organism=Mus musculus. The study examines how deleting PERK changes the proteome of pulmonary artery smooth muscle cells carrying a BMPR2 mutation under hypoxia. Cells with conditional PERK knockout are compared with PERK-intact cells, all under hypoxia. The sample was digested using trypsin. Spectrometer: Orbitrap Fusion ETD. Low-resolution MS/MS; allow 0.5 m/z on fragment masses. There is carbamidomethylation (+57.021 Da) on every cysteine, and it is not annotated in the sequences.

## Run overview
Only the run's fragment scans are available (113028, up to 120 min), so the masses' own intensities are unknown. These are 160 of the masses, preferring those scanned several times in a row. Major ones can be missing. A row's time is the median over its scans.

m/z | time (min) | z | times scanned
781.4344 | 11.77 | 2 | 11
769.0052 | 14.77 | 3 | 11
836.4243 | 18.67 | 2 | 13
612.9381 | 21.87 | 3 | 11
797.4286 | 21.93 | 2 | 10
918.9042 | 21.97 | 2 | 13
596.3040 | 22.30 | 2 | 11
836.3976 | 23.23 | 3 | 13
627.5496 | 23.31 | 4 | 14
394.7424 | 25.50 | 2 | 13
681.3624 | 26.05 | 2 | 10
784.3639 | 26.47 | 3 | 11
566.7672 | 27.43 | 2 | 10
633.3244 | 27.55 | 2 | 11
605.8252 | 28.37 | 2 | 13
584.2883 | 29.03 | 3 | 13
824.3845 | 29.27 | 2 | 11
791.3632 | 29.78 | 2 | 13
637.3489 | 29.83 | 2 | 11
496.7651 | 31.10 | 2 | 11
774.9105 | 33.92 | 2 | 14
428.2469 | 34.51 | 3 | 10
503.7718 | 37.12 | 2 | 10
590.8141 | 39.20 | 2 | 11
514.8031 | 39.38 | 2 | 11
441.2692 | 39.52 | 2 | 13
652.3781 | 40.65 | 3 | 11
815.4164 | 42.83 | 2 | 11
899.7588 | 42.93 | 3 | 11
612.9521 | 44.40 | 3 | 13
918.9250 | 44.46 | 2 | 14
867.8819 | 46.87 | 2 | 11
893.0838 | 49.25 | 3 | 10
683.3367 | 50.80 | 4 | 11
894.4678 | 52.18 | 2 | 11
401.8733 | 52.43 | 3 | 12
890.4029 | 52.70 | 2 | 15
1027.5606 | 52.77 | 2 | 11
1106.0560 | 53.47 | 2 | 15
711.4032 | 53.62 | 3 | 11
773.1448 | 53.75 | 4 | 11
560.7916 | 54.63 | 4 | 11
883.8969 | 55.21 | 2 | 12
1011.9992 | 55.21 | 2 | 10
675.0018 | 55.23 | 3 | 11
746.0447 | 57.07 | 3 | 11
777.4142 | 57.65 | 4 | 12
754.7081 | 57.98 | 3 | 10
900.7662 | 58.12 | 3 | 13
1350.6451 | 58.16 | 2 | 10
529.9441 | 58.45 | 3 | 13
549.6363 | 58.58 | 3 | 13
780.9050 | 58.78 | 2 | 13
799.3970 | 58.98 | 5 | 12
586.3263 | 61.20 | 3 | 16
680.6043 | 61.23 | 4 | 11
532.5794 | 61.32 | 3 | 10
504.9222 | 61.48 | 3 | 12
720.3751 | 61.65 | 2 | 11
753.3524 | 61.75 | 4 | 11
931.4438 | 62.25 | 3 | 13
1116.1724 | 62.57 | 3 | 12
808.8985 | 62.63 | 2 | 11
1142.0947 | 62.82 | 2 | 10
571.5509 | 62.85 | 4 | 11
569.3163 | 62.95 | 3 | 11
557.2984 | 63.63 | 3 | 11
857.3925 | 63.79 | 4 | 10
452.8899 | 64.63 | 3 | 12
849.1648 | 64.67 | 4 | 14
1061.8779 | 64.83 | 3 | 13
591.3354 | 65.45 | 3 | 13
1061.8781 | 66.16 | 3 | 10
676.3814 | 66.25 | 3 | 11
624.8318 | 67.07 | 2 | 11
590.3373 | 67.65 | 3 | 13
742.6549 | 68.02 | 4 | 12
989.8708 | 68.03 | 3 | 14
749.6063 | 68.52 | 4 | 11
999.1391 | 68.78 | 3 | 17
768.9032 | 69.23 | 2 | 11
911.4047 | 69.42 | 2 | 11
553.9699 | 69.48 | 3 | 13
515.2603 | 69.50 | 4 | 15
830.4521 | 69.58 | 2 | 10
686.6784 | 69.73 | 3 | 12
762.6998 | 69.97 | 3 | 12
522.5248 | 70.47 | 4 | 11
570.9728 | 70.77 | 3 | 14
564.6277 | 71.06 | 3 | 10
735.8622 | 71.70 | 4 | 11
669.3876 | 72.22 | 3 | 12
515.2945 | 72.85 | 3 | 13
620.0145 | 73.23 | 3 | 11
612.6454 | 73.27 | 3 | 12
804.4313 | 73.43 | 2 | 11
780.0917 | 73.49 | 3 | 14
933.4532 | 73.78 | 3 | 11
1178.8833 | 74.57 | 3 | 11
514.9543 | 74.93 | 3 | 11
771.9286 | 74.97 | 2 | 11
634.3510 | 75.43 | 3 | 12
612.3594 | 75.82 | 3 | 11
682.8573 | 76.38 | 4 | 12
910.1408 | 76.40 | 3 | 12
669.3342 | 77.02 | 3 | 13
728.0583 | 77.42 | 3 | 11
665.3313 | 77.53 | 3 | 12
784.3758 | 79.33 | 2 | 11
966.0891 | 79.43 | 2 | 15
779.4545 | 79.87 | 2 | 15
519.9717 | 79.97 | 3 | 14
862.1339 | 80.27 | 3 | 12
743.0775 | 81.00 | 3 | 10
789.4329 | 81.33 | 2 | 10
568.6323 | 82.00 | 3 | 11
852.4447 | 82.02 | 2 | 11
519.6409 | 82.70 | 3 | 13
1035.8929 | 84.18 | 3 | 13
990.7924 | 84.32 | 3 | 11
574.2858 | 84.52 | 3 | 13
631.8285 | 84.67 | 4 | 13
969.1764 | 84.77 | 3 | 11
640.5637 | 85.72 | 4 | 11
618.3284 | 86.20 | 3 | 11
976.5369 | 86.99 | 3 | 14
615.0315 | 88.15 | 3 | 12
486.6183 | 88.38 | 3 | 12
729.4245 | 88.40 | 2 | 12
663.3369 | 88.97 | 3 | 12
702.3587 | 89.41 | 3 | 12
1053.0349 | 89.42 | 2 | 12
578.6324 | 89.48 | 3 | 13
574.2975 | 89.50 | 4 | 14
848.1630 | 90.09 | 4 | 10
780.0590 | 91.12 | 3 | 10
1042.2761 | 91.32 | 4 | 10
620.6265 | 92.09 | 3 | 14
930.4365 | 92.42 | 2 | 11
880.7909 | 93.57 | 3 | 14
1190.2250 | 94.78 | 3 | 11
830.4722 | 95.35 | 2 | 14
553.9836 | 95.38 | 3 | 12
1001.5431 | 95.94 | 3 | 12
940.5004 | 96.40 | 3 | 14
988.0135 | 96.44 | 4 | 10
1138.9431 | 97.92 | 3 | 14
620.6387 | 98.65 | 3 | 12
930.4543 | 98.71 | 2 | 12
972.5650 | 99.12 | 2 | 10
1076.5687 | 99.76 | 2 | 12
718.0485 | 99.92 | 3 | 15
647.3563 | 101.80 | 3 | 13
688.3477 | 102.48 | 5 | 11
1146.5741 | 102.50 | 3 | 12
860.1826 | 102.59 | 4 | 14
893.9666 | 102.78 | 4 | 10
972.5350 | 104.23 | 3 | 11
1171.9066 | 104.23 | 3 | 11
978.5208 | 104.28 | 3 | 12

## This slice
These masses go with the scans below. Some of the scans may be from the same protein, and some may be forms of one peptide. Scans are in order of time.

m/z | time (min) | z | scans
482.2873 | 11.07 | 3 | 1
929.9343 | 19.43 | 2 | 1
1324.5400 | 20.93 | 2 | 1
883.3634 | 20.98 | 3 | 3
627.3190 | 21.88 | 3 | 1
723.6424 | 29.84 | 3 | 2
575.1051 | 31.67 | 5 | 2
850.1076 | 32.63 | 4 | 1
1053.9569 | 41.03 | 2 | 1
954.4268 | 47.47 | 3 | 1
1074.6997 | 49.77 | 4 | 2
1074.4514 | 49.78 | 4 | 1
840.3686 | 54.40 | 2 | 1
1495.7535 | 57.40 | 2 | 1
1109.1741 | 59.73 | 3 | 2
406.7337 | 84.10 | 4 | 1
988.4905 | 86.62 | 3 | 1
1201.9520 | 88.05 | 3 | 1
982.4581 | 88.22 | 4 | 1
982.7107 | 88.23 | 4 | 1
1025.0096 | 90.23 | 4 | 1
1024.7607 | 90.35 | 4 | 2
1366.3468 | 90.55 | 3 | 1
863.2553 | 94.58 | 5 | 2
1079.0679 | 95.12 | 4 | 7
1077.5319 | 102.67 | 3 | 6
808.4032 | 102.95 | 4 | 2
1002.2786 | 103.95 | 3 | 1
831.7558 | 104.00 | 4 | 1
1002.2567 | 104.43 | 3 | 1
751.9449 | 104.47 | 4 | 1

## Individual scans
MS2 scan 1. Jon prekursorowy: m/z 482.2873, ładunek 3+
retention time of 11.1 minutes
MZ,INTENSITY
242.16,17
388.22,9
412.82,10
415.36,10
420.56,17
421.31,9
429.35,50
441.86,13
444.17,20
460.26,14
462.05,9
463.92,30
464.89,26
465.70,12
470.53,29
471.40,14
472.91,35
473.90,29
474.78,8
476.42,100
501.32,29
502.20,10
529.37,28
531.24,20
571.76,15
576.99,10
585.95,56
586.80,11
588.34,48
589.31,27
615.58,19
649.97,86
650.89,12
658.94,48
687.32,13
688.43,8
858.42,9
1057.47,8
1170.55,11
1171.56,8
Fragment assignments: 472.91 [y8²⁺]; 501.32 [b4]; 1170.55 [b10]; 585.95 [b10²⁺]; 649.97 [b11²⁺ +K]; 463.92 [y8-H2O²⁺]; 412.82 [b7-H2O²⁺]; 576.99 [b10-H2O²⁺]; 388.22 [y3 or b3]; 529.37 [y9²⁺ or b9²⁺]; 1057.47 [b9 or y9]; 476.42 [p-H2O³⁺]; 502.20 [b4 iso1]; 1171.56 [b10 iso1]
Potential peptides: {"HIHLMPLSQIKK": "99%"}
Source protein: Protein ECT2 (Ect2, Q07139)

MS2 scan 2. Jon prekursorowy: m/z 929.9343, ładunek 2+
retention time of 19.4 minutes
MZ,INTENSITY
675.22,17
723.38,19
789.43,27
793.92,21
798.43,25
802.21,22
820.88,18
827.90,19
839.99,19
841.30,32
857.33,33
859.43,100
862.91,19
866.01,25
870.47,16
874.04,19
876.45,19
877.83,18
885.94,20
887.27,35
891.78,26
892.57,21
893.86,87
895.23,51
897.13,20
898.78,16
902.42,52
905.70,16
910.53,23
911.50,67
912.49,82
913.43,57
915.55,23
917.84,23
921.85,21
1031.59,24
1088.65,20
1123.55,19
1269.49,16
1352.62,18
Fragment assignments: 859.43 [y7]; 1352.62 [b11]
Potential peptides: {"VFQNYGKYSQHDMNK": "60%"}
Source protein: Annexin A1 (Anxa1, P10107), if the peptide is right

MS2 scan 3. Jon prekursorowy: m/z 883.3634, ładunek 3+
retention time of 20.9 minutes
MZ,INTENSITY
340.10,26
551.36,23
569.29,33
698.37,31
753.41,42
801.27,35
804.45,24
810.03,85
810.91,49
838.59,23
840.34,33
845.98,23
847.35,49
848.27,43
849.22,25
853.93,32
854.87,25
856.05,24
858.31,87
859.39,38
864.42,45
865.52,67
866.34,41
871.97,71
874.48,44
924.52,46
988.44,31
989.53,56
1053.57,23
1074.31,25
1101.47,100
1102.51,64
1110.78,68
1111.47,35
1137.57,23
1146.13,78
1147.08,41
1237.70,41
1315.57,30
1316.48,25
Fragment assignments: 569.29 [y5]; 698.37 [y6 +E]; 1101.47 [y9 +NEC]; 1315.57 [y11 +DV]; 924.52 [y16²⁺]; 1053.57 [y18²⁺ +EE]; 1110.78 [y19²⁺ +N]; 1146.13 [y20²⁺ +A]; 810.03 [y21³⁺ +H]; 864.42 [y22³⁺ +Y]; 801.27 [b7]; 1074.31 [b10 +GSE]; 1237.70 [b22²⁺]; 340.10 [b3-H2O]; 551.36 [y9²⁺ or y5-H2O]; 840.34 [b8-H2O or y7-H2O]; 858.31 [b8 or y7]; 1102.51 [y9 iso1]; 1316.48 [y11 iso1]
Potential peptides: {"GYHANEEGSECVDVNECETGVHR": "99%"}
Source protein: Fibulin-2 (Fbln2, P37889)

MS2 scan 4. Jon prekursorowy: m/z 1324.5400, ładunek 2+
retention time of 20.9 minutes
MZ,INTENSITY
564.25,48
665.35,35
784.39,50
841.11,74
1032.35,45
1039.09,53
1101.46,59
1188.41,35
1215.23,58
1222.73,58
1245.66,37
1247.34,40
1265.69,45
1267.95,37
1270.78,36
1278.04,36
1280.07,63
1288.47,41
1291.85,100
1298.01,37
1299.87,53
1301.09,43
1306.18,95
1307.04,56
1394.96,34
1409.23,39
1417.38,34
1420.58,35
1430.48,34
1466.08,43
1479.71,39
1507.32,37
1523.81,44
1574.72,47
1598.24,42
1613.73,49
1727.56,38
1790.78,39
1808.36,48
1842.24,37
Fragment assignments: 1101.46 [y9]; 1574.72 [y13]; 1790.78 [y15 +SE]; 784.39 [b7-NH3]
Potential peptides: {"GYHANEEGSECVDVNECETGVHR": "60%"}
Source protein: Fibulin-2 (Fbln2, P37889), if the peptide is right

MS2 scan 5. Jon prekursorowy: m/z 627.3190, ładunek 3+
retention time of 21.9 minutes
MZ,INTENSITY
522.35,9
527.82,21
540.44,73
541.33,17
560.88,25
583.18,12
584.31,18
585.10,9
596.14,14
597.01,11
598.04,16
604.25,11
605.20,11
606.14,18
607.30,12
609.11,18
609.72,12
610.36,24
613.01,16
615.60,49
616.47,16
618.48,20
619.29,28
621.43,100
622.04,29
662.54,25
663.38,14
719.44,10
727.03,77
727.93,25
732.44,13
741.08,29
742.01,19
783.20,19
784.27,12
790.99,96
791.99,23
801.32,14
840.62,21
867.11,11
Fragment assignments: 584.31 [y5]; 801.32 [y7 +GC]; 540.44 [b13²⁺]; 741.08 [b17²⁺]; 621.43 [p-H2O³⁺]
Potential peptides: {"QAGIGGEPVAAGAGCSPRPK": "90%"}
Source protein: Male-specific lethal 1 homolog (Msl1, Q6PDM1)

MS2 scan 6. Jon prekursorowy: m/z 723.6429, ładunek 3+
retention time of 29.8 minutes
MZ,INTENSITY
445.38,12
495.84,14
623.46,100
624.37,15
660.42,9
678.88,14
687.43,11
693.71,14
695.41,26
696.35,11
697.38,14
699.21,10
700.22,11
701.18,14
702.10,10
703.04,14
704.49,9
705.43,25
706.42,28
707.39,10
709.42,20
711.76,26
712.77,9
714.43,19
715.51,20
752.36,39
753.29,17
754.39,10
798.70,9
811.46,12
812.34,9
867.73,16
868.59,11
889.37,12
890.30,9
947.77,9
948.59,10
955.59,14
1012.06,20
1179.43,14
Fragment assignments: 695.41 [y5]; 752.36 [y6 +G]; 889.37 [y7 +H]; 445.38 [y7²⁺]; 495.84 [y8²⁺ +T]; 798.70 [y13²⁺]; 623.46 [y15³⁺ +DR]; 660.42 [b5]; 1179.43 [b9]; 709.42 [b11²⁺ +TH]; 811.46 [b13²⁺ +GF]; 947.77 [b15²⁺ +IC]; 1012.06 [b16²⁺ +Q]; 696.35 [y5 iso1]; 753.29 [y6 iso1]; 890.30 [y7 iso1]
Potential peptides: {"WDDRSCTEETHGFICQK": "99%"}
Source protein: C-type mannose receptor 2 (Mrc2, Q64449)

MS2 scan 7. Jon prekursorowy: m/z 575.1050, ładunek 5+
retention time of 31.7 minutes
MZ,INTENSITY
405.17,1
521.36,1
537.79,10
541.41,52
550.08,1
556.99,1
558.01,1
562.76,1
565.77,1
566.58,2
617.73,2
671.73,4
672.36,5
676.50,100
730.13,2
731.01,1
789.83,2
Fragment assignments: 541.41 [b11²⁺]
Potential peptides: {"AVPLNASKQDGPLPKPHSVSLNDTETR": "60%"}
Source protein: Vesicle-associated membrane protein-associated protein A (Vapa, Q9WV55), if the peptide is right

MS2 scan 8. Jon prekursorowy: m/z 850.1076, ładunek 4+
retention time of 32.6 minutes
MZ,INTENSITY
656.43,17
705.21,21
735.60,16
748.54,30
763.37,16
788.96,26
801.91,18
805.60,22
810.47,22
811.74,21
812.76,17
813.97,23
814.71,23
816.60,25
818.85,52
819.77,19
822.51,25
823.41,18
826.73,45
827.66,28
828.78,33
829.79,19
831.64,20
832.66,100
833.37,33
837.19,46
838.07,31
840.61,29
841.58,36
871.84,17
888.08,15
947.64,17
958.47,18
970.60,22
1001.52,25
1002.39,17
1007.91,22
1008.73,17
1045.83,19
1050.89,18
Fragment assignments: none
Potential peptides: none found

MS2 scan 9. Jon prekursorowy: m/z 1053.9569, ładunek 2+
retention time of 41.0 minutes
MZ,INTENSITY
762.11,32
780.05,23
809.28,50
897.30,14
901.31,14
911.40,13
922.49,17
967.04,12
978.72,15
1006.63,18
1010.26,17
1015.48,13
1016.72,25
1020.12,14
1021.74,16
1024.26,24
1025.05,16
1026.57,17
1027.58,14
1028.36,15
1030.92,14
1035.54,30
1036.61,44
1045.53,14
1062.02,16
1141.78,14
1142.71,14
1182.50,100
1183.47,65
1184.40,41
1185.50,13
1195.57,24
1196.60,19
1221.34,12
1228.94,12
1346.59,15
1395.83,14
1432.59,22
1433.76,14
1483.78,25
Fragment assignments: 809.28 [y7]; 922.49 [y8 +I]; 1182.50 [y10 +PY]; 1432.59 [y12 +SY]; 762.11 [b7]; 1483.78 [b13]; 967.04 [b17²⁺]; 897.30 [a8]; 1183.47 [y10 iso1]; 1433.76 [y12 iso1]
Potential peptides: {"GIMEEDSYPYIGKDSSCR": "90%"}
Source protein: Pro-cathepsin H (Ctsh, P49935)

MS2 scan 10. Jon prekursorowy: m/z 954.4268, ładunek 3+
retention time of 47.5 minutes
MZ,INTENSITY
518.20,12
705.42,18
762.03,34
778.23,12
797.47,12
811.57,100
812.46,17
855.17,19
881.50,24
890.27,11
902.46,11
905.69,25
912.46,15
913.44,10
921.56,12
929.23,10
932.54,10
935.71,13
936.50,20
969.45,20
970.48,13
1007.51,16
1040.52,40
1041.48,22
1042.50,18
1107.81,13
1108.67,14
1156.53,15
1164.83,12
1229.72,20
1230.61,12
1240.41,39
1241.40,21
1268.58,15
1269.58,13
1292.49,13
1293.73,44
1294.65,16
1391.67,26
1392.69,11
Fragment assignments: 778.23 [y6]; 1240.41 [y10]; 705.42 [b14²⁺]; 762.03 [b15²⁺ +L]; 811.57 [b16²⁺ +V]; 855.17 [b17²⁺ +S]; 912.46 [b18²⁺ +D]; 1229.72 [b23²⁺]; 1293.73 [b24²⁺ +Q]; 905.69 [b25³⁺ +Q]; 890.27 [y7-NH3]; 1391.67 [b14-H2O]; 1241.40 [y10 iso1]; 1392.69 [b14-H2O iso1]
Potential peptides: {"SSHSGPAEATEKNILVSDMEMNEQQE": "90%"}
Source protein: C-type mannose receptor 2 (Mrc2, Q64449)

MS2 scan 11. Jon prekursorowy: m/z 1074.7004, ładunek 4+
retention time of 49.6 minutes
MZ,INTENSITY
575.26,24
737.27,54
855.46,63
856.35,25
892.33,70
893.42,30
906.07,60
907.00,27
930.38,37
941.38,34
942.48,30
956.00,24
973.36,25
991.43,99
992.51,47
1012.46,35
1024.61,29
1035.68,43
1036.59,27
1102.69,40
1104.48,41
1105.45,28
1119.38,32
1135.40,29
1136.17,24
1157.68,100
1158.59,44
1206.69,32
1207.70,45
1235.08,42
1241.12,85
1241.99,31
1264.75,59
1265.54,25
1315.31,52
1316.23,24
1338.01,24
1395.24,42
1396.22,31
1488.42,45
Fragment assignments: 737.27 [y6]; 941.38 [y8 +GF]; 1012.46 [y9 +A]; 855.46 [y15²⁺]; 906.07 [y16²⁺ +T]; 1157.68 [y20²⁺]; 1264.75 [y22²⁺ +DV]; 1315.31 [y23²⁺ +T]; 1395.24 [y24²⁺ +C]; 930.38 [y24³⁺]; 1488.42 [y26²⁺ +GE]; 1135.40 [y30³⁺]; 1241.12 [y33³⁺ +PGY]; 575.26 [b5]; 892.33 [b8 +PGY]; 991.43 [b9 +V]; 1104.48 [b10 +L]; 973.36 [b9-H2O or y25³⁺]; 893.42 [b8 iso1]; 992.51 [b9 iso1]; 1105.45 [b10 iso1]
Potential peptides: {"ALTCEPGYVLTDGECTDVDECVTGTHNCQAGFSCQNTK picked at isotope +1": "90%"}
Source protein: Fibulin-2 (Fbln2, P37889)

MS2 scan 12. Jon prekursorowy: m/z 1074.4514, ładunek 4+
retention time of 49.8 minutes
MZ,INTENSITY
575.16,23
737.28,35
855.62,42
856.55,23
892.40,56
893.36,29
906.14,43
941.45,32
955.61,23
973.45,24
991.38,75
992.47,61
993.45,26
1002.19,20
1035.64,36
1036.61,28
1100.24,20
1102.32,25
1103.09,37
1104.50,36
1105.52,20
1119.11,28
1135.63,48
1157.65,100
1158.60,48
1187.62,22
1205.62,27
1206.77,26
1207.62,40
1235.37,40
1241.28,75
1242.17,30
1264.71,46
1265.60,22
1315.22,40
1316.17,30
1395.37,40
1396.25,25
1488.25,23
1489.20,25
Fragment assignments: 737.28 [y6]; 941.45 [y8 +GF]; 855.62 [y15²⁺]; 906.14 [y16²⁺ +T]; 955.61 [y17²⁺ +V]; 1035.64 [y18²⁺ +C]; 1100.24 [y19²⁺ +E]; 1157.65 [y20²⁺ +D]; 1264.71 [y22²⁺ +DV]; 1315.22 [y23²⁺ +T]; 1395.37 [y24²⁺ +C]; 1488.25 [y26²⁺ +GE]; 1102.32 [y29³⁺ +LTD]; 575.16 [b5]; 892.40 [b8 +PGY]; 991.38 [b9 +V]; 1104.50 [b10 +L]; 1205.62 [b11 +T]; 1187.62 [b11-H2O]; 1489.20 [b27-H2O²⁺]; 973.45 [b9-H2O or y25³⁺]; 893.36 [b8 iso1]; 992.47 [b9 iso1]; 1105.52 [b10 iso1]; 1206.77 [b11 iso1]
Potential peptides: {"ALTCEPGYVLTDGECTDVDECVTGTHNCQAGFSCQNTK": "99%"}
Source protein: Fibulin-2 (Fbln2, P37889)

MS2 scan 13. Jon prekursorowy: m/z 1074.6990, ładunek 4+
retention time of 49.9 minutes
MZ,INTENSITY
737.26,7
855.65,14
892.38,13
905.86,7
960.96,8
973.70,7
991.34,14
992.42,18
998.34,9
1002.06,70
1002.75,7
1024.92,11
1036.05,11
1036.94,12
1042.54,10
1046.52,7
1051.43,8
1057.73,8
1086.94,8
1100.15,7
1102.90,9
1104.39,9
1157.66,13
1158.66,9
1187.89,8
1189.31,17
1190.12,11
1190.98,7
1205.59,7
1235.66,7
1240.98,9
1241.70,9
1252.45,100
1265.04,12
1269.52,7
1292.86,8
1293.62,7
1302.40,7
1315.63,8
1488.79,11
Fragment assignments: 737.26 [y6]; 905.86 [y16²⁺]; 1100.15 [y19²⁺ +ECV]; 1157.66 [y20²⁺ +D]; 992.42 [y26³⁺]; 1240.98 [y33³⁺]; 892.38 [b8]; 991.34 [b9 +V]; 1104.39 [b10 +L]; 1205.59 [b11 +T]; 1302.40 [b12-H2O]
Potential peptides: {"ALTCEPGYVLTDGECTDVDECVTGTHNCQAGFSCQNTK picked at isotope +1": "80%"}
Source protein: Fibulin-2 (Fbln2, P37889), if the peptide is right

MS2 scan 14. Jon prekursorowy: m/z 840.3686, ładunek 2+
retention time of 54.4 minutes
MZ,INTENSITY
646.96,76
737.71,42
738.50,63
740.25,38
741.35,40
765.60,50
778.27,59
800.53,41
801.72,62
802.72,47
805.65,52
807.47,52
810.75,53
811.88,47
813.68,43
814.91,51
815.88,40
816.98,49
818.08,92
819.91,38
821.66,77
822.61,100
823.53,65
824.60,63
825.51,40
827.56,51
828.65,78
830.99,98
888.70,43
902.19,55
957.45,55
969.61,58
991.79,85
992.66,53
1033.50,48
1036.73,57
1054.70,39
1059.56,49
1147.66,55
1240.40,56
Fragment assignments: 778.27 [y6]; 1240.40 [y10]; 1033.50 [b9]
Potential peptides: {"NILVSDMEMNEQQE": "90%"}
Source protein: C-type mannose receptor 2 (Mrc2, Q64449)

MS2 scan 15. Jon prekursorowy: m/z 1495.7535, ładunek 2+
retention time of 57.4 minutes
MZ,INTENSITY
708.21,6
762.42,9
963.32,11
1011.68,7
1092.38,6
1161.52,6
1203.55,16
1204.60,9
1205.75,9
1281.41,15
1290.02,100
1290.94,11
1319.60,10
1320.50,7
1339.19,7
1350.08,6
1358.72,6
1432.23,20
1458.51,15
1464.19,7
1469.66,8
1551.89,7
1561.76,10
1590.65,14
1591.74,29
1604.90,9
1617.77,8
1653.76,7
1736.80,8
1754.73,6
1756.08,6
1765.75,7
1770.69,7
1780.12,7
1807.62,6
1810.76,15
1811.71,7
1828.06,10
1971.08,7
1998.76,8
Fragment assignments: 762.42 [y6]; 963.32 [y9 +GGS]; 1092.38 [y10 +E]; 1319.60 [y12 +VQ]; 1590.65 [y15 +GTL]; 1810.76 [y17 +GY]; 1998.76 [y19 +ST]; 1205.75 [y22²⁺ +FYT]; 1290.02 [y24²⁺ +PA]; 1339.19 [y25²⁺ +V]; 1770.69 [b19]; 1203.55 [y11-NH3]; 1736.80 [y16-NH3]; 1358.72 [y26-H2O²⁺]; 1653.76 [b18-H2O]; 1204.60 [y11-NH3 iso1]; 1320.50 [y12 iso1]; 1811.71 [y17 iso1]
Potential peptides: {"AGGAGVPAFYTSTGYGTLVQEGGSPIKYNK": "90%"}
Source protein: Succinyl-CoA:3-ketoacid coenzyme A transferase 1, mitochondrial (Oxct1, Q9D0K2)

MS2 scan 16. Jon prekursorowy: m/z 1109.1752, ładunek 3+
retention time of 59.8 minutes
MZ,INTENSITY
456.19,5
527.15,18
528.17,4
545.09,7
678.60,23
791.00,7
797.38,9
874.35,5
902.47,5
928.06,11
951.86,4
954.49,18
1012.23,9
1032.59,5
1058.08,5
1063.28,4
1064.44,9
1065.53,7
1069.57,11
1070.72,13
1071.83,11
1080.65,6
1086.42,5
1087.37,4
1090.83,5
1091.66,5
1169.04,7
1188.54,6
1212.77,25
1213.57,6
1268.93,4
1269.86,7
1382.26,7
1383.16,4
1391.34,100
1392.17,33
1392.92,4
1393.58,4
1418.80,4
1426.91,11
Fragment assignments: 797.38 [y8]; 1064.44 [y11 +PGL]; 678.60 [y14²⁺ +PGH]; 791.00 [y17²⁺ +GPA]; 954.49 [y20²⁺ +PDD]; 1012.23 [y21²⁺ +D]; 1069.57 [y22²⁺ +D]; 1169.04 [y24²⁺ +QA]; 1212.77 [y25²⁺ +S]; 1268.93 [y26²⁺ +L]; 1391.34 [y28²⁺ +PF]; 928.06 [y28³⁺]; 545.09 [b6]; 902.47 [b9 +PFL]; 1188.54 [b12 +SQA]; 1063.28 [b22²⁺]; 527.15 [b6-H2O]; 1426.91 [y29²⁺ or y15]; 528.17 [b6-H2O iso1]; 1065.53 [y11 iso1]
Potential peptides: {"[Acetyl]-AGSDTAPFLSQADDPDDGPAPGHPGLPGPMGNPK": "90%"}
Source protein: Protein spinster homolog 1 (Spns1, Q8R0G7)

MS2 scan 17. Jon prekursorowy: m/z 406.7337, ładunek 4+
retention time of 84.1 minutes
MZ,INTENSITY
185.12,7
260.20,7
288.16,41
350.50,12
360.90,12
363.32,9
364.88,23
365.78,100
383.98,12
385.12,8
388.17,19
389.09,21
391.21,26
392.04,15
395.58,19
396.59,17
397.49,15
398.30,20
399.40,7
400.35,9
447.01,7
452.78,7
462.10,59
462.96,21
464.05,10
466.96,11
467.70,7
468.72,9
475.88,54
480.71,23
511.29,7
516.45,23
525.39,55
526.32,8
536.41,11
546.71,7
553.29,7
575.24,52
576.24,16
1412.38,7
Fragment assignments: 260.20 [y2 +LK]; 391.21 [y3 +M]; 462.10 [y4 +A]; 575.24 [y5 +L]; 288.16 [y5²⁺]; 447.01 [y12³⁺]; 480.71 [y13³⁺ +T]; 185.12 [b2 +AL]; 475.88 [b9²⁺]; 525.39 [b10²⁺ +V]; 466.96 [b9-H2O²⁺]; 516.45 [y9²⁺ or b10-H2O²⁺]; 462.96 [y4 iso1]; 576.24 [y5 iso1]
Potential peptides: {"ALTGHLEEVVLAMLK": "99%"}
Source protein: Annexin A1 (Anxa1, P10107)

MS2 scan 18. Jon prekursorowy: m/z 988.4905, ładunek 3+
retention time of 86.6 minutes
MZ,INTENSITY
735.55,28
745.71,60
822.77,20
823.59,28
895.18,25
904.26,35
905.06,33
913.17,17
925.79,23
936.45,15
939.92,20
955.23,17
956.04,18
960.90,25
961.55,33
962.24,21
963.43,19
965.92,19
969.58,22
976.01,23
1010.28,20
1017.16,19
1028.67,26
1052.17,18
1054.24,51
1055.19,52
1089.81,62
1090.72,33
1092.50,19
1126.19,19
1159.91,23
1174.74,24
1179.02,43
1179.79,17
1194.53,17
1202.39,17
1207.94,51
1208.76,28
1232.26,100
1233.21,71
Fragment assignments: 822.77 [y14²⁺]; 904.26 [y15²⁺ +Y]; 960.90 [y16²⁺ +L]; 1054.24 [y18²⁺ +SV]; 1089.81 [y19²⁺ +A]; 1174.74 [y21²⁺ +GL]; 1232.26 [y22²⁺ +D]; 925.79 [b18²⁺]
Potential peptides: {"SINSVDGLASVLYPGCDTLDKVFMYAK": "90%"}
Source protein: Fatty acid CoA ligase Acsl3 (Acsl3, Q9CZW4)

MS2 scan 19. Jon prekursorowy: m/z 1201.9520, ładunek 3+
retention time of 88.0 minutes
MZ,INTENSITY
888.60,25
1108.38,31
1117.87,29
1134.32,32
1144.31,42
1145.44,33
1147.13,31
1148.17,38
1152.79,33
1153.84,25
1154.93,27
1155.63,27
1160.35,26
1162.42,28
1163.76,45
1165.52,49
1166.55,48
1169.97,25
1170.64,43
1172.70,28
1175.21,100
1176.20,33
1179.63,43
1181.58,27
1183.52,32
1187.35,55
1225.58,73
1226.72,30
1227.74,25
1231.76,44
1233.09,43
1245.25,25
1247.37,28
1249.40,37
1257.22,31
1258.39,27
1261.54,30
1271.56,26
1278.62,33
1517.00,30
Fragment assignments: 1165.52 [y10]; 1278.62 [y11 +I]; 1147.13 [y20²⁺]; 1163.76 [b21²⁺]; 1261.54 [y22²⁺ or y11-NH3]
Potential peptides: {"ISATSIFFESMPYKLNPQTGLIDYDQLALTAR": "60%"}
Source protein: Serine hydroxymethyltransferase, mitochondrial (Shmt2, Q9CZN7), if the peptide is right

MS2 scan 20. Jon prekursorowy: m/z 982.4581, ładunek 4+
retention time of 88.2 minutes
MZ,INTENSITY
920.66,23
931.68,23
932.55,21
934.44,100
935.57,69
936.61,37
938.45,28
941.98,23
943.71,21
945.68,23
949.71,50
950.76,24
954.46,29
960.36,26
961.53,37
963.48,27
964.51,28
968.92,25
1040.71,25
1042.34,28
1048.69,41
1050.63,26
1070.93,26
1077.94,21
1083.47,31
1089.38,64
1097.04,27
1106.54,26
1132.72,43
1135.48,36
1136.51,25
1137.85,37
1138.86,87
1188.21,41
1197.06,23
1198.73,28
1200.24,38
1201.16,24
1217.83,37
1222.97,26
Fragment assignments: 934.44 [y8]; 1048.69 [y9 +N]; 1135.48 [y10 +S]; 1050.63 [b19²⁺]; 1188.21 [b21²⁺ +FQ]; 935.57 [y8 iso1]; 1136.51 [y10 iso1]
Potential peptides: {"EISSVFPDQFIHLGGDEVEFQCWASNPNIQGFMK": "60%"}
Source protein: Beta-hexosaminidase subunit beta (Hexb, P20060), if the peptide is right

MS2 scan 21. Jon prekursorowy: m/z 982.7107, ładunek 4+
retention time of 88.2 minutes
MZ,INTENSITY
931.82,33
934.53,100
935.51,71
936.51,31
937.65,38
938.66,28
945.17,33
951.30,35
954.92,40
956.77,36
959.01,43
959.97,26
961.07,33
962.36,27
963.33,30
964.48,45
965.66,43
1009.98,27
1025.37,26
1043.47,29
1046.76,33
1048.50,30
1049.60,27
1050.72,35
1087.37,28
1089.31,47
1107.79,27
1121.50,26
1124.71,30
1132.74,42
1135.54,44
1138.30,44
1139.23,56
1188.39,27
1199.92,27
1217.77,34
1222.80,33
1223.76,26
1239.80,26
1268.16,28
Fragment assignments: 934.53 [y8]; 1048.50 [y9 +N]; 1135.54 [y10 +S]; 1050.72 [b19²⁺]; 1268.16 [b22²⁺ +FQC]; 935.51 [y8 iso1]
Potential peptides: {"EISSVFPDQFIHLGGDEVEFQCWASNPNIQGFMK picked at isotope +1": "90%"}
Source protein: Beta-hexosaminidase subunit beta (Hexb, P20060)

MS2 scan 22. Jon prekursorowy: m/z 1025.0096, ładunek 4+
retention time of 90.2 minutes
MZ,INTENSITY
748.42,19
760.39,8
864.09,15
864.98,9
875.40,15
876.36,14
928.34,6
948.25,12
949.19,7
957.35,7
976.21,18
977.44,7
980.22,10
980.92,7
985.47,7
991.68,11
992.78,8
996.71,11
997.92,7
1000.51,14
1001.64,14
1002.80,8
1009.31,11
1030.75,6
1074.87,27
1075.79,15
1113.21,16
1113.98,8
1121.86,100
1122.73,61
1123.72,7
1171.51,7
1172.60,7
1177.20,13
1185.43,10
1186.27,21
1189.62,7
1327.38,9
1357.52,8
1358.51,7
Fragment assignments: 948.25 [y18²⁺]; 991.68 [y19²⁺ +S]; 1121.86 [y21²⁺ +PY]; 1185.43 [y22²⁺ +Q]; 1074.87 [y30³⁺]; 760.39 [b7]; 875.40 [b8 +D]; 1171.51 [b11 +PAQ]; 1357.52 [b12 +W]; 864.09 [b16²⁺]; 748.42 [y6-NH3 or y21³⁺]; 1358.51 [b12 iso1]
Potential peptides: {"ALEAFDLDPAQWGVNVQPYSGSPANLAAYTALLQPHDR picked at isotope +1": "30%", "ALEAFDLDPAQWGVNVQPYSGSPAN[Deamidated]LAAYTALLQPHDR": "25%", "ALEAFDLDPAQWGVNVQPYSGSPANLAAYTALLQ[Deamidated]PHDR": "10%", "ALEAFDLDPAQWGVNVQ[Deamidated]PYSGSPANLAAYTALLQPHDR": "5%"}
Source protein: Serine hydroxymethyltransferase, mitochondrial (Shmt2, Q9CZN7), if the peptide is right

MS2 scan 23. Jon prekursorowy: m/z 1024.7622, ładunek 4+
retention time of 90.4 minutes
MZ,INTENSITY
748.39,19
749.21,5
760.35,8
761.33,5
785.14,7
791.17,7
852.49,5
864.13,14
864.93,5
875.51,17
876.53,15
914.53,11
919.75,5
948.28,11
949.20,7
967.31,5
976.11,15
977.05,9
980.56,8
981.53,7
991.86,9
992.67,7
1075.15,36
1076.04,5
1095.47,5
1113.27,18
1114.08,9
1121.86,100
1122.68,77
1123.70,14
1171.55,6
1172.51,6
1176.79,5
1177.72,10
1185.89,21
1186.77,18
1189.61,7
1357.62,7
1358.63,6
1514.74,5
Fragment assignments: 919.75 [y17²⁺]; 948.28 [y18²⁺ +G]; 991.86 [y19²⁺ +S]; 1121.86 [y21²⁺ +PY]; 1185.89 [y22²⁺ +Q]; 976.11 [y27³⁺]; 760.35 [b7]; 875.51 [b8 +D]; 1171.55 [b11 +PAQ]; 1357.62 [b12 +W]; 864.13 [b16²⁺]; 1514.74 [b29-H2O²⁺]; 748.39 [y6-NH3 or y21³⁺]; 761.33 [b7 iso1]; 1172.51 [b11 iso1]; 1358.63 [b12 iso1]
Potential peptides: {"ALEAFDLDPAQWGVNVQPYSGSPANLAAYTALLQPHDR": "90%"}
Source protein: Serine hydroxymethyltransferase, mitochondrial (Shmt2, Q9CZN7)

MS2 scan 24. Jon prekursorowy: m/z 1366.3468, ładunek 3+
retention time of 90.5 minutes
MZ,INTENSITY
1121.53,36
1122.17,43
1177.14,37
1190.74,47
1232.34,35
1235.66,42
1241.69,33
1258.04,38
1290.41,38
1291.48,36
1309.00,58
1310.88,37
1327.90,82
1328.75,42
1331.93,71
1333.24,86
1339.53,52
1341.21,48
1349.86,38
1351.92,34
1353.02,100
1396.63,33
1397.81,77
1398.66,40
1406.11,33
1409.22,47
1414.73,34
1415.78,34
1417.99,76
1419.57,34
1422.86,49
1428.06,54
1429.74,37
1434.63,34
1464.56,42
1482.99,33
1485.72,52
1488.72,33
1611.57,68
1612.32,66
Fragment assignments: 1121.53 [y21²⁺]; 1611.57 [y30²⁺]; 1414.73 [b13]; 1415.78 [b13 iso1]
Potential peptides: {"ALEAFDLDPAQWGVNVQPYSGSPANLAAYTALLQPHDR picked at isotope +1": "35%"}
Source protein: Serine hydroxymethyltransferase, mitochondrial (Shmt2, Q9CZN7), if the peptide is right

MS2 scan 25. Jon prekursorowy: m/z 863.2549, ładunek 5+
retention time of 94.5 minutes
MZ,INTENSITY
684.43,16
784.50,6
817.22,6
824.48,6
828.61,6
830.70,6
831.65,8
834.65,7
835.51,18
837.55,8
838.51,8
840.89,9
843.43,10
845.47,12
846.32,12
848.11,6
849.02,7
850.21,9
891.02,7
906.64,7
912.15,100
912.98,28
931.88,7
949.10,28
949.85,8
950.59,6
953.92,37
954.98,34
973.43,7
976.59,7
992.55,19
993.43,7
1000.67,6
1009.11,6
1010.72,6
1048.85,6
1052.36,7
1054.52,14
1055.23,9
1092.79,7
Fragment assignments: 912.15 [y24³⁺]; 992.55 [y26³⁺ +IQ]; 1054.52 [y28³⁺ +DA]
Potential peptides: {"ISTSLPVLDLIDAIQPGSINYDLLKTENLDDEEKLNNAK": "60%"}
Source protein: Plastin-2 (Lcp1, Q61233), if the peptide is right

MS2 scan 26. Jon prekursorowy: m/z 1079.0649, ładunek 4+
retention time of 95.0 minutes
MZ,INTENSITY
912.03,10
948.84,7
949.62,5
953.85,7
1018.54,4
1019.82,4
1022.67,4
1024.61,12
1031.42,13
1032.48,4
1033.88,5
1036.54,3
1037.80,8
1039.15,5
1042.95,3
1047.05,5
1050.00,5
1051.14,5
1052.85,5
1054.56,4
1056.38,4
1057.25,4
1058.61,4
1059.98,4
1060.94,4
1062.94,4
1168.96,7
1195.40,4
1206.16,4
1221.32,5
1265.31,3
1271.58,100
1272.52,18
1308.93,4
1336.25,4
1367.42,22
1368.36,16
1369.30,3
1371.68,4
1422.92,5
Fragment assignments: 1367.42 [y24²⁺]; 1271.58 [y34³⁺]; 1024.61 [b20²⁺]
Potential peptides: {"ISTSLPVLDLIDAIQPGSINYDLLKTEN[Deamidated]LDDEEKLNNAK": "10%", "ISTSLPVLDLIDAIQPGSINYDLLKTENLDDEEKLN[Deamidated]NAK": "10%", "ISTSLPVLDLIDAIQPGSINYDLLKTENLDDEEKLNN[Deamidated]AK": "10%", "ISTSLPVLDLIDAIQPGSIN[Deamidated]YDLLKTENLDDEEKLNNAK": "5%"}
Source protein: Plastin-2 (Lcp1, Q61233), if the peptide is right

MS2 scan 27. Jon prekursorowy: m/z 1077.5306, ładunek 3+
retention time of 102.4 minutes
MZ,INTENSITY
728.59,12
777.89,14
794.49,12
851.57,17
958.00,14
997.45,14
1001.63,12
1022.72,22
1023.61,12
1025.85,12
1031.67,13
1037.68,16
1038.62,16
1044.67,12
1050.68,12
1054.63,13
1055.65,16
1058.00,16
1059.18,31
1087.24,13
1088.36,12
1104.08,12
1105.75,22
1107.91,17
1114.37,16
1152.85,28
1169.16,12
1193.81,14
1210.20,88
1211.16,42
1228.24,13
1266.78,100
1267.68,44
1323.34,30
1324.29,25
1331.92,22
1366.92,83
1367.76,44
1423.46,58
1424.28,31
Fragment assignments: 728.59 [y12²⁺]; 777.89 [y13²⁺ +V]; 851.57 [y14²⁺ +F]; 958.00 [y16²⁺ +NV]; 1022.72 [y17²⁺ +E]; 1152.85 [y19²⁺ +EM]; 1210.20 [y20²⁺ +D]; 1266.78 [y21²⁺ +L]; 1323.34 [y22²⁺ +I]; 1366.92 [y23²⁺ +S]; 1423.46 [y24²⁺ +L]; 794.49 [b9-H2O]; 1038.62 [b11-H2O]; 1105.75 [b20-H2O²⁺]
Potential peptides: {"AGGTVLSILDEMENVFVWEHLQTAEAQSR": "90%"}
Source protein: C-type mannose receptor 2 (Mrc2, Q64449)

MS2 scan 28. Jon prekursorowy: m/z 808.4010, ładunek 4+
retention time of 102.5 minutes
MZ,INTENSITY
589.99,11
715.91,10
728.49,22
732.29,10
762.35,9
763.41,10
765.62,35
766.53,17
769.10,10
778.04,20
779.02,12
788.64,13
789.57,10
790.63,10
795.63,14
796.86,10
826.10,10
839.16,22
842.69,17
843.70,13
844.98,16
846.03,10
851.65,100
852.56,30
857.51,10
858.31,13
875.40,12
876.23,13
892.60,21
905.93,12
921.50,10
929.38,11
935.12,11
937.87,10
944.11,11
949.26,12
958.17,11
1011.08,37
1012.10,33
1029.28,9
Fragment assignments: 762.35 [y7]; 851.65 [y14²⁺]; 958.17 [y16²⁺ +NV]; 715.91 [b14²⁺]; 765.62 [b15²⁺ +V]; 839.16 [b16²⁺ +F]
Potential peptides: {"AGGTVLSILDEMENVFVWEHLQTAEAQSR": "90%"}
Source protein: C-type mannose receptor 2 (Mrc2, Q64449)

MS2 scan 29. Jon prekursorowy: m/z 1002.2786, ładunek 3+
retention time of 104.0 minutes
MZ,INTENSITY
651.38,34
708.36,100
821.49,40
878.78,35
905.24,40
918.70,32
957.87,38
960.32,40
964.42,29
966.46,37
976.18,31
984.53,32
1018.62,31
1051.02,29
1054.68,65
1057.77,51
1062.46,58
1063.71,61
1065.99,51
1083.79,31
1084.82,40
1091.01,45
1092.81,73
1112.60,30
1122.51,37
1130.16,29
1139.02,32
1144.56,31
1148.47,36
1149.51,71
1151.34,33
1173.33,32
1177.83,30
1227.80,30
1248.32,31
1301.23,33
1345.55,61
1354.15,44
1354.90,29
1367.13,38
Fragment assignments: 651.38 [y5]; 708.36 [y6 +G]; 821.49 [y7 +L]; 1062.46 [y10 +GLA]; 1051.02 [y21²⁺]; 1354.15 [y27²⁺]; 1063.71 [b11]; 1092.81 [b23²⁺]; 1149.51 [b24²⁺ +L]; 1177.83 [b25²⁺ +G]
Potential peptides: {"GIQPSPVLLASLGVGLLTLLGLALGTYLVR": "90%"}
Source protein: NADH-cytochrome b5 reductase 1 (Cyb5r1, Q9DB73)

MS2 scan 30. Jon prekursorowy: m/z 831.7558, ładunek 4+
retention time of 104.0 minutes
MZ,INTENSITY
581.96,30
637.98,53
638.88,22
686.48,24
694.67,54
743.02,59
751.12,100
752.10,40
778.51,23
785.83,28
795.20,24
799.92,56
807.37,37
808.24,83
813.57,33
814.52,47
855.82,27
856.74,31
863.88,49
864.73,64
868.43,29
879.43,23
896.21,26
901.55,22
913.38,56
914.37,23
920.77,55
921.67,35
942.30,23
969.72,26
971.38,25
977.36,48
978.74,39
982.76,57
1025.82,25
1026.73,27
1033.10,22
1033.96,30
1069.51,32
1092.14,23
Fragment assignments: 863.88 [y15²⁺]; 920.77 [y16²⁺ +L]; 977.36 [y17²⁺ +L]; 1033.96 [y18²⁺ +L]; 1069.51 [y19²⁺ +A]; 799.92 [b15²⁺]; 1025.82 [b19²⁺]; 751.12 [y20³⁺ or y13²⁺]
Potential peptides: {"MEAASTWALLLALLLLLLLLSLTLFRTPAR": "90%"}
Source protein: Cytochrome P450 2S1 (Cyp2s1, Q9DBX6)

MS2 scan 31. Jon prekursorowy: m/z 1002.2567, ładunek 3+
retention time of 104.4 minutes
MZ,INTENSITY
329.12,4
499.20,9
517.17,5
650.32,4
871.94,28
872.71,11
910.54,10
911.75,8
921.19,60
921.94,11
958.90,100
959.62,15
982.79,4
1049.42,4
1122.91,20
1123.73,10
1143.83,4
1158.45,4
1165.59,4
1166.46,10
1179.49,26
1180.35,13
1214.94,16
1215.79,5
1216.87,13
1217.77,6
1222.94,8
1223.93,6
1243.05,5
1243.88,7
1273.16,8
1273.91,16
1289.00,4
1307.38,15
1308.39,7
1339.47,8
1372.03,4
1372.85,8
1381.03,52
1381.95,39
Fragment assignments: 329.12 [b3 +DNV]; 517.17 [b5 +TS]; 1158.45 [b22²⁺]; 1214.94 [b23²⁺ +L]; 1307.38 [b25²⁺ +GK]; 1381.03 [b26²⁺ +F]; 499.20 [b5-H2O]; 1372.03 [b26-H2O²⁺]
Potential peptides: {"DNVTSPLPSLLVVIAAIFIGFFLGKFIL": "60%"}
Source protein: Vesicle-associated membrane protein-associated protein A (Vapa, Q9WV55), if the peptide is right

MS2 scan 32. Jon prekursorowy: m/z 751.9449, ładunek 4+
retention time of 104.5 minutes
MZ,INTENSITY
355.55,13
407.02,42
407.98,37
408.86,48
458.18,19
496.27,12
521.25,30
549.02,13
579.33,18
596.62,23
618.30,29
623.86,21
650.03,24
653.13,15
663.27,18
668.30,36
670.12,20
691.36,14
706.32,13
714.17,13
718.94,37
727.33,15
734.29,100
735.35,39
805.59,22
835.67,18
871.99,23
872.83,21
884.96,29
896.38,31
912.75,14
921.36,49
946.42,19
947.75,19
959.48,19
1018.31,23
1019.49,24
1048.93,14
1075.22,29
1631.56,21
Fragment assignments: 521.25 [y9²⁺]; 835.67 [y15²⁺]; 884.96 [y16²⁺ +V]; 727.33 [b7]; 668.30 [b13²⁺]
Potential peptides: {"DNVTSPLPSLLVVIAAIFIGFFLGKFIL": "60%"}
Source protein: Vesicle-associated membrane protein-associated protein A (Vapa, Q9WV55), if the peptide is right

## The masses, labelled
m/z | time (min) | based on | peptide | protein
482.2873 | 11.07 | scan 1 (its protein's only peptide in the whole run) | HIHLMPLSQIKK | Ect2 (rests on one peptide)
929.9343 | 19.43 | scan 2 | VFQNYGKYSQHDMNK (uncertain) | Anxa1, if the peptide is right
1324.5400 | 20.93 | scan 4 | GYHANEEGSECVDVNECETGVHR (uncertain) | Fbln2, if the peptide is right
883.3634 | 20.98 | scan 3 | GYHANEEGSECVDVNECETGVHR | Fbln2
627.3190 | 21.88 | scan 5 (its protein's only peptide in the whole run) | QAGIGGEPVAAGAGCSPRPK | Msl1 (rests on one peptide)
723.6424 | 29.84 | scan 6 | WDDRSCTEETHGFICQK | Mrc2
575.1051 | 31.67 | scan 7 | AVPLNASKQDGPLPKPHSVSLNDTETR (uncertain) | Vapa, if the peptide is right
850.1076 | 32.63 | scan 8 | no label | -
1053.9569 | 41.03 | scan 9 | GIMEEDSYPYIGKDSSCR | Ctsh
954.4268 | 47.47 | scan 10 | SSHSGPAEATEKNILVSDMEMNEQQE | Mrc2
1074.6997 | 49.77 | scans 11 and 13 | ALTCEPGYVLTDGECTDVDECVTGTHNCQAGFSCQNTK picked at isotope +1 | Fbln2
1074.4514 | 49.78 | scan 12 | ALTCEPGYVLTDGECTDVDECVTGTHNCQAGFSCQNTK | Fbln2
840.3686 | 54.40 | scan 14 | NILVSDMEMNEQQE | Mrc2
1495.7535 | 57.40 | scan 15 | AGGAGVPAFYTSTGYGTLVQEGGSPIKYNK | Oxct1
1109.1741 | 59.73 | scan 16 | [Acetyl]-AGSDTAPFLSQADDPDDGPAPGHPGLPGPMGNPK | Spns1
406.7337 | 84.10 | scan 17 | ALTGHLEEVVLAMLK | Anxa1
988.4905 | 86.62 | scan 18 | SINSVDGLASVLYPGCDTLDKVFMYAK | Acsl3
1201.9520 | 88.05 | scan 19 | ISATSIFFESMPYKLNPQTGLIDYDQLALTAR (uncertain) | Shmt2, if the peptide is right
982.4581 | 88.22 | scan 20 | EISSVFPDQFIHLGGDEVEFQCWASNPNIQGFMK (uncertain) | Hexb, if the peptide is right
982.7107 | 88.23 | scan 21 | EISSVFPDQFIHLGGDEVEFQCWASNPNIQGFMK picked at isotope +1 | Hexb
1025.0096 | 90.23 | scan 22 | ALEAFDLDPAQWGVNVQPYSGSPANLAAYTALLQPHDR picked at isotope +1 (only a guess) | Shmt2, if the peptide is right
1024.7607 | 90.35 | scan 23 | ALEAFDLDPAQWGVNVQPYSGSPANLAAYTALLQPHDR | Shmt2
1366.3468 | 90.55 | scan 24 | ALEAFDLDPAQWGVNVQPYSGSPANLAAYTALLQPHDR picked at isotope +1 (only a guess) | Shmt2, if the peptide is right
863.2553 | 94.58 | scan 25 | ISTSLPVLDLIDAIQPGSINYDLLKTENLDDEEKLNNAK (uncertain) | Lcp1, if the peptide is right
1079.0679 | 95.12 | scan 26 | ISTSLPVLDLIDAIQPGSINYDLLKTEN[Deamidated]LDDEEKLNNAK (only a guess) | Lcp1, if the peptide is right
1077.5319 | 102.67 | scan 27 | AGGTVLSILDEMENVFVWEHLQTAEAQSR | Mrc2
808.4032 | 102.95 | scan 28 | AGGTVLSILDEMENVFVWEHLQTAEAQSR | Mrc2
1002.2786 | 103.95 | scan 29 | GIQPSPVLLASLGVGLLTLLGLALGTYLVR | Cyb5r1
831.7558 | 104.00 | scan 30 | MEAASTWALLLALLLLLLLLSLTLFRTPAR | Cyp2s1
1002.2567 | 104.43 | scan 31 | DNVTSPLPSLLVVIAAIFIGFFLGKFIL (uncertain) | Vapa, if the peptide is right
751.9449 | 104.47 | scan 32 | DNVTSPLPSLLVVIAAIFIGFFLGKFIL (uncertain) | Vapa, if the peptide is right

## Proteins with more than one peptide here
- Scans 3, 11 and 12: 2 peptides of Fibulin-2 (Fbln2, P37889). These scans cover residues 785-822 and 883-905 of its 1221 residues. Scans 4 and 13 may belong here too.
- Scans 6, 10, 14, 27 and 28: 4 peptides of C-type mannose receptor 2 (Mrc2, Q64449). These scans cover residues 1092-1108, 1296-1324 and 1454-1479 of its 1479 residues.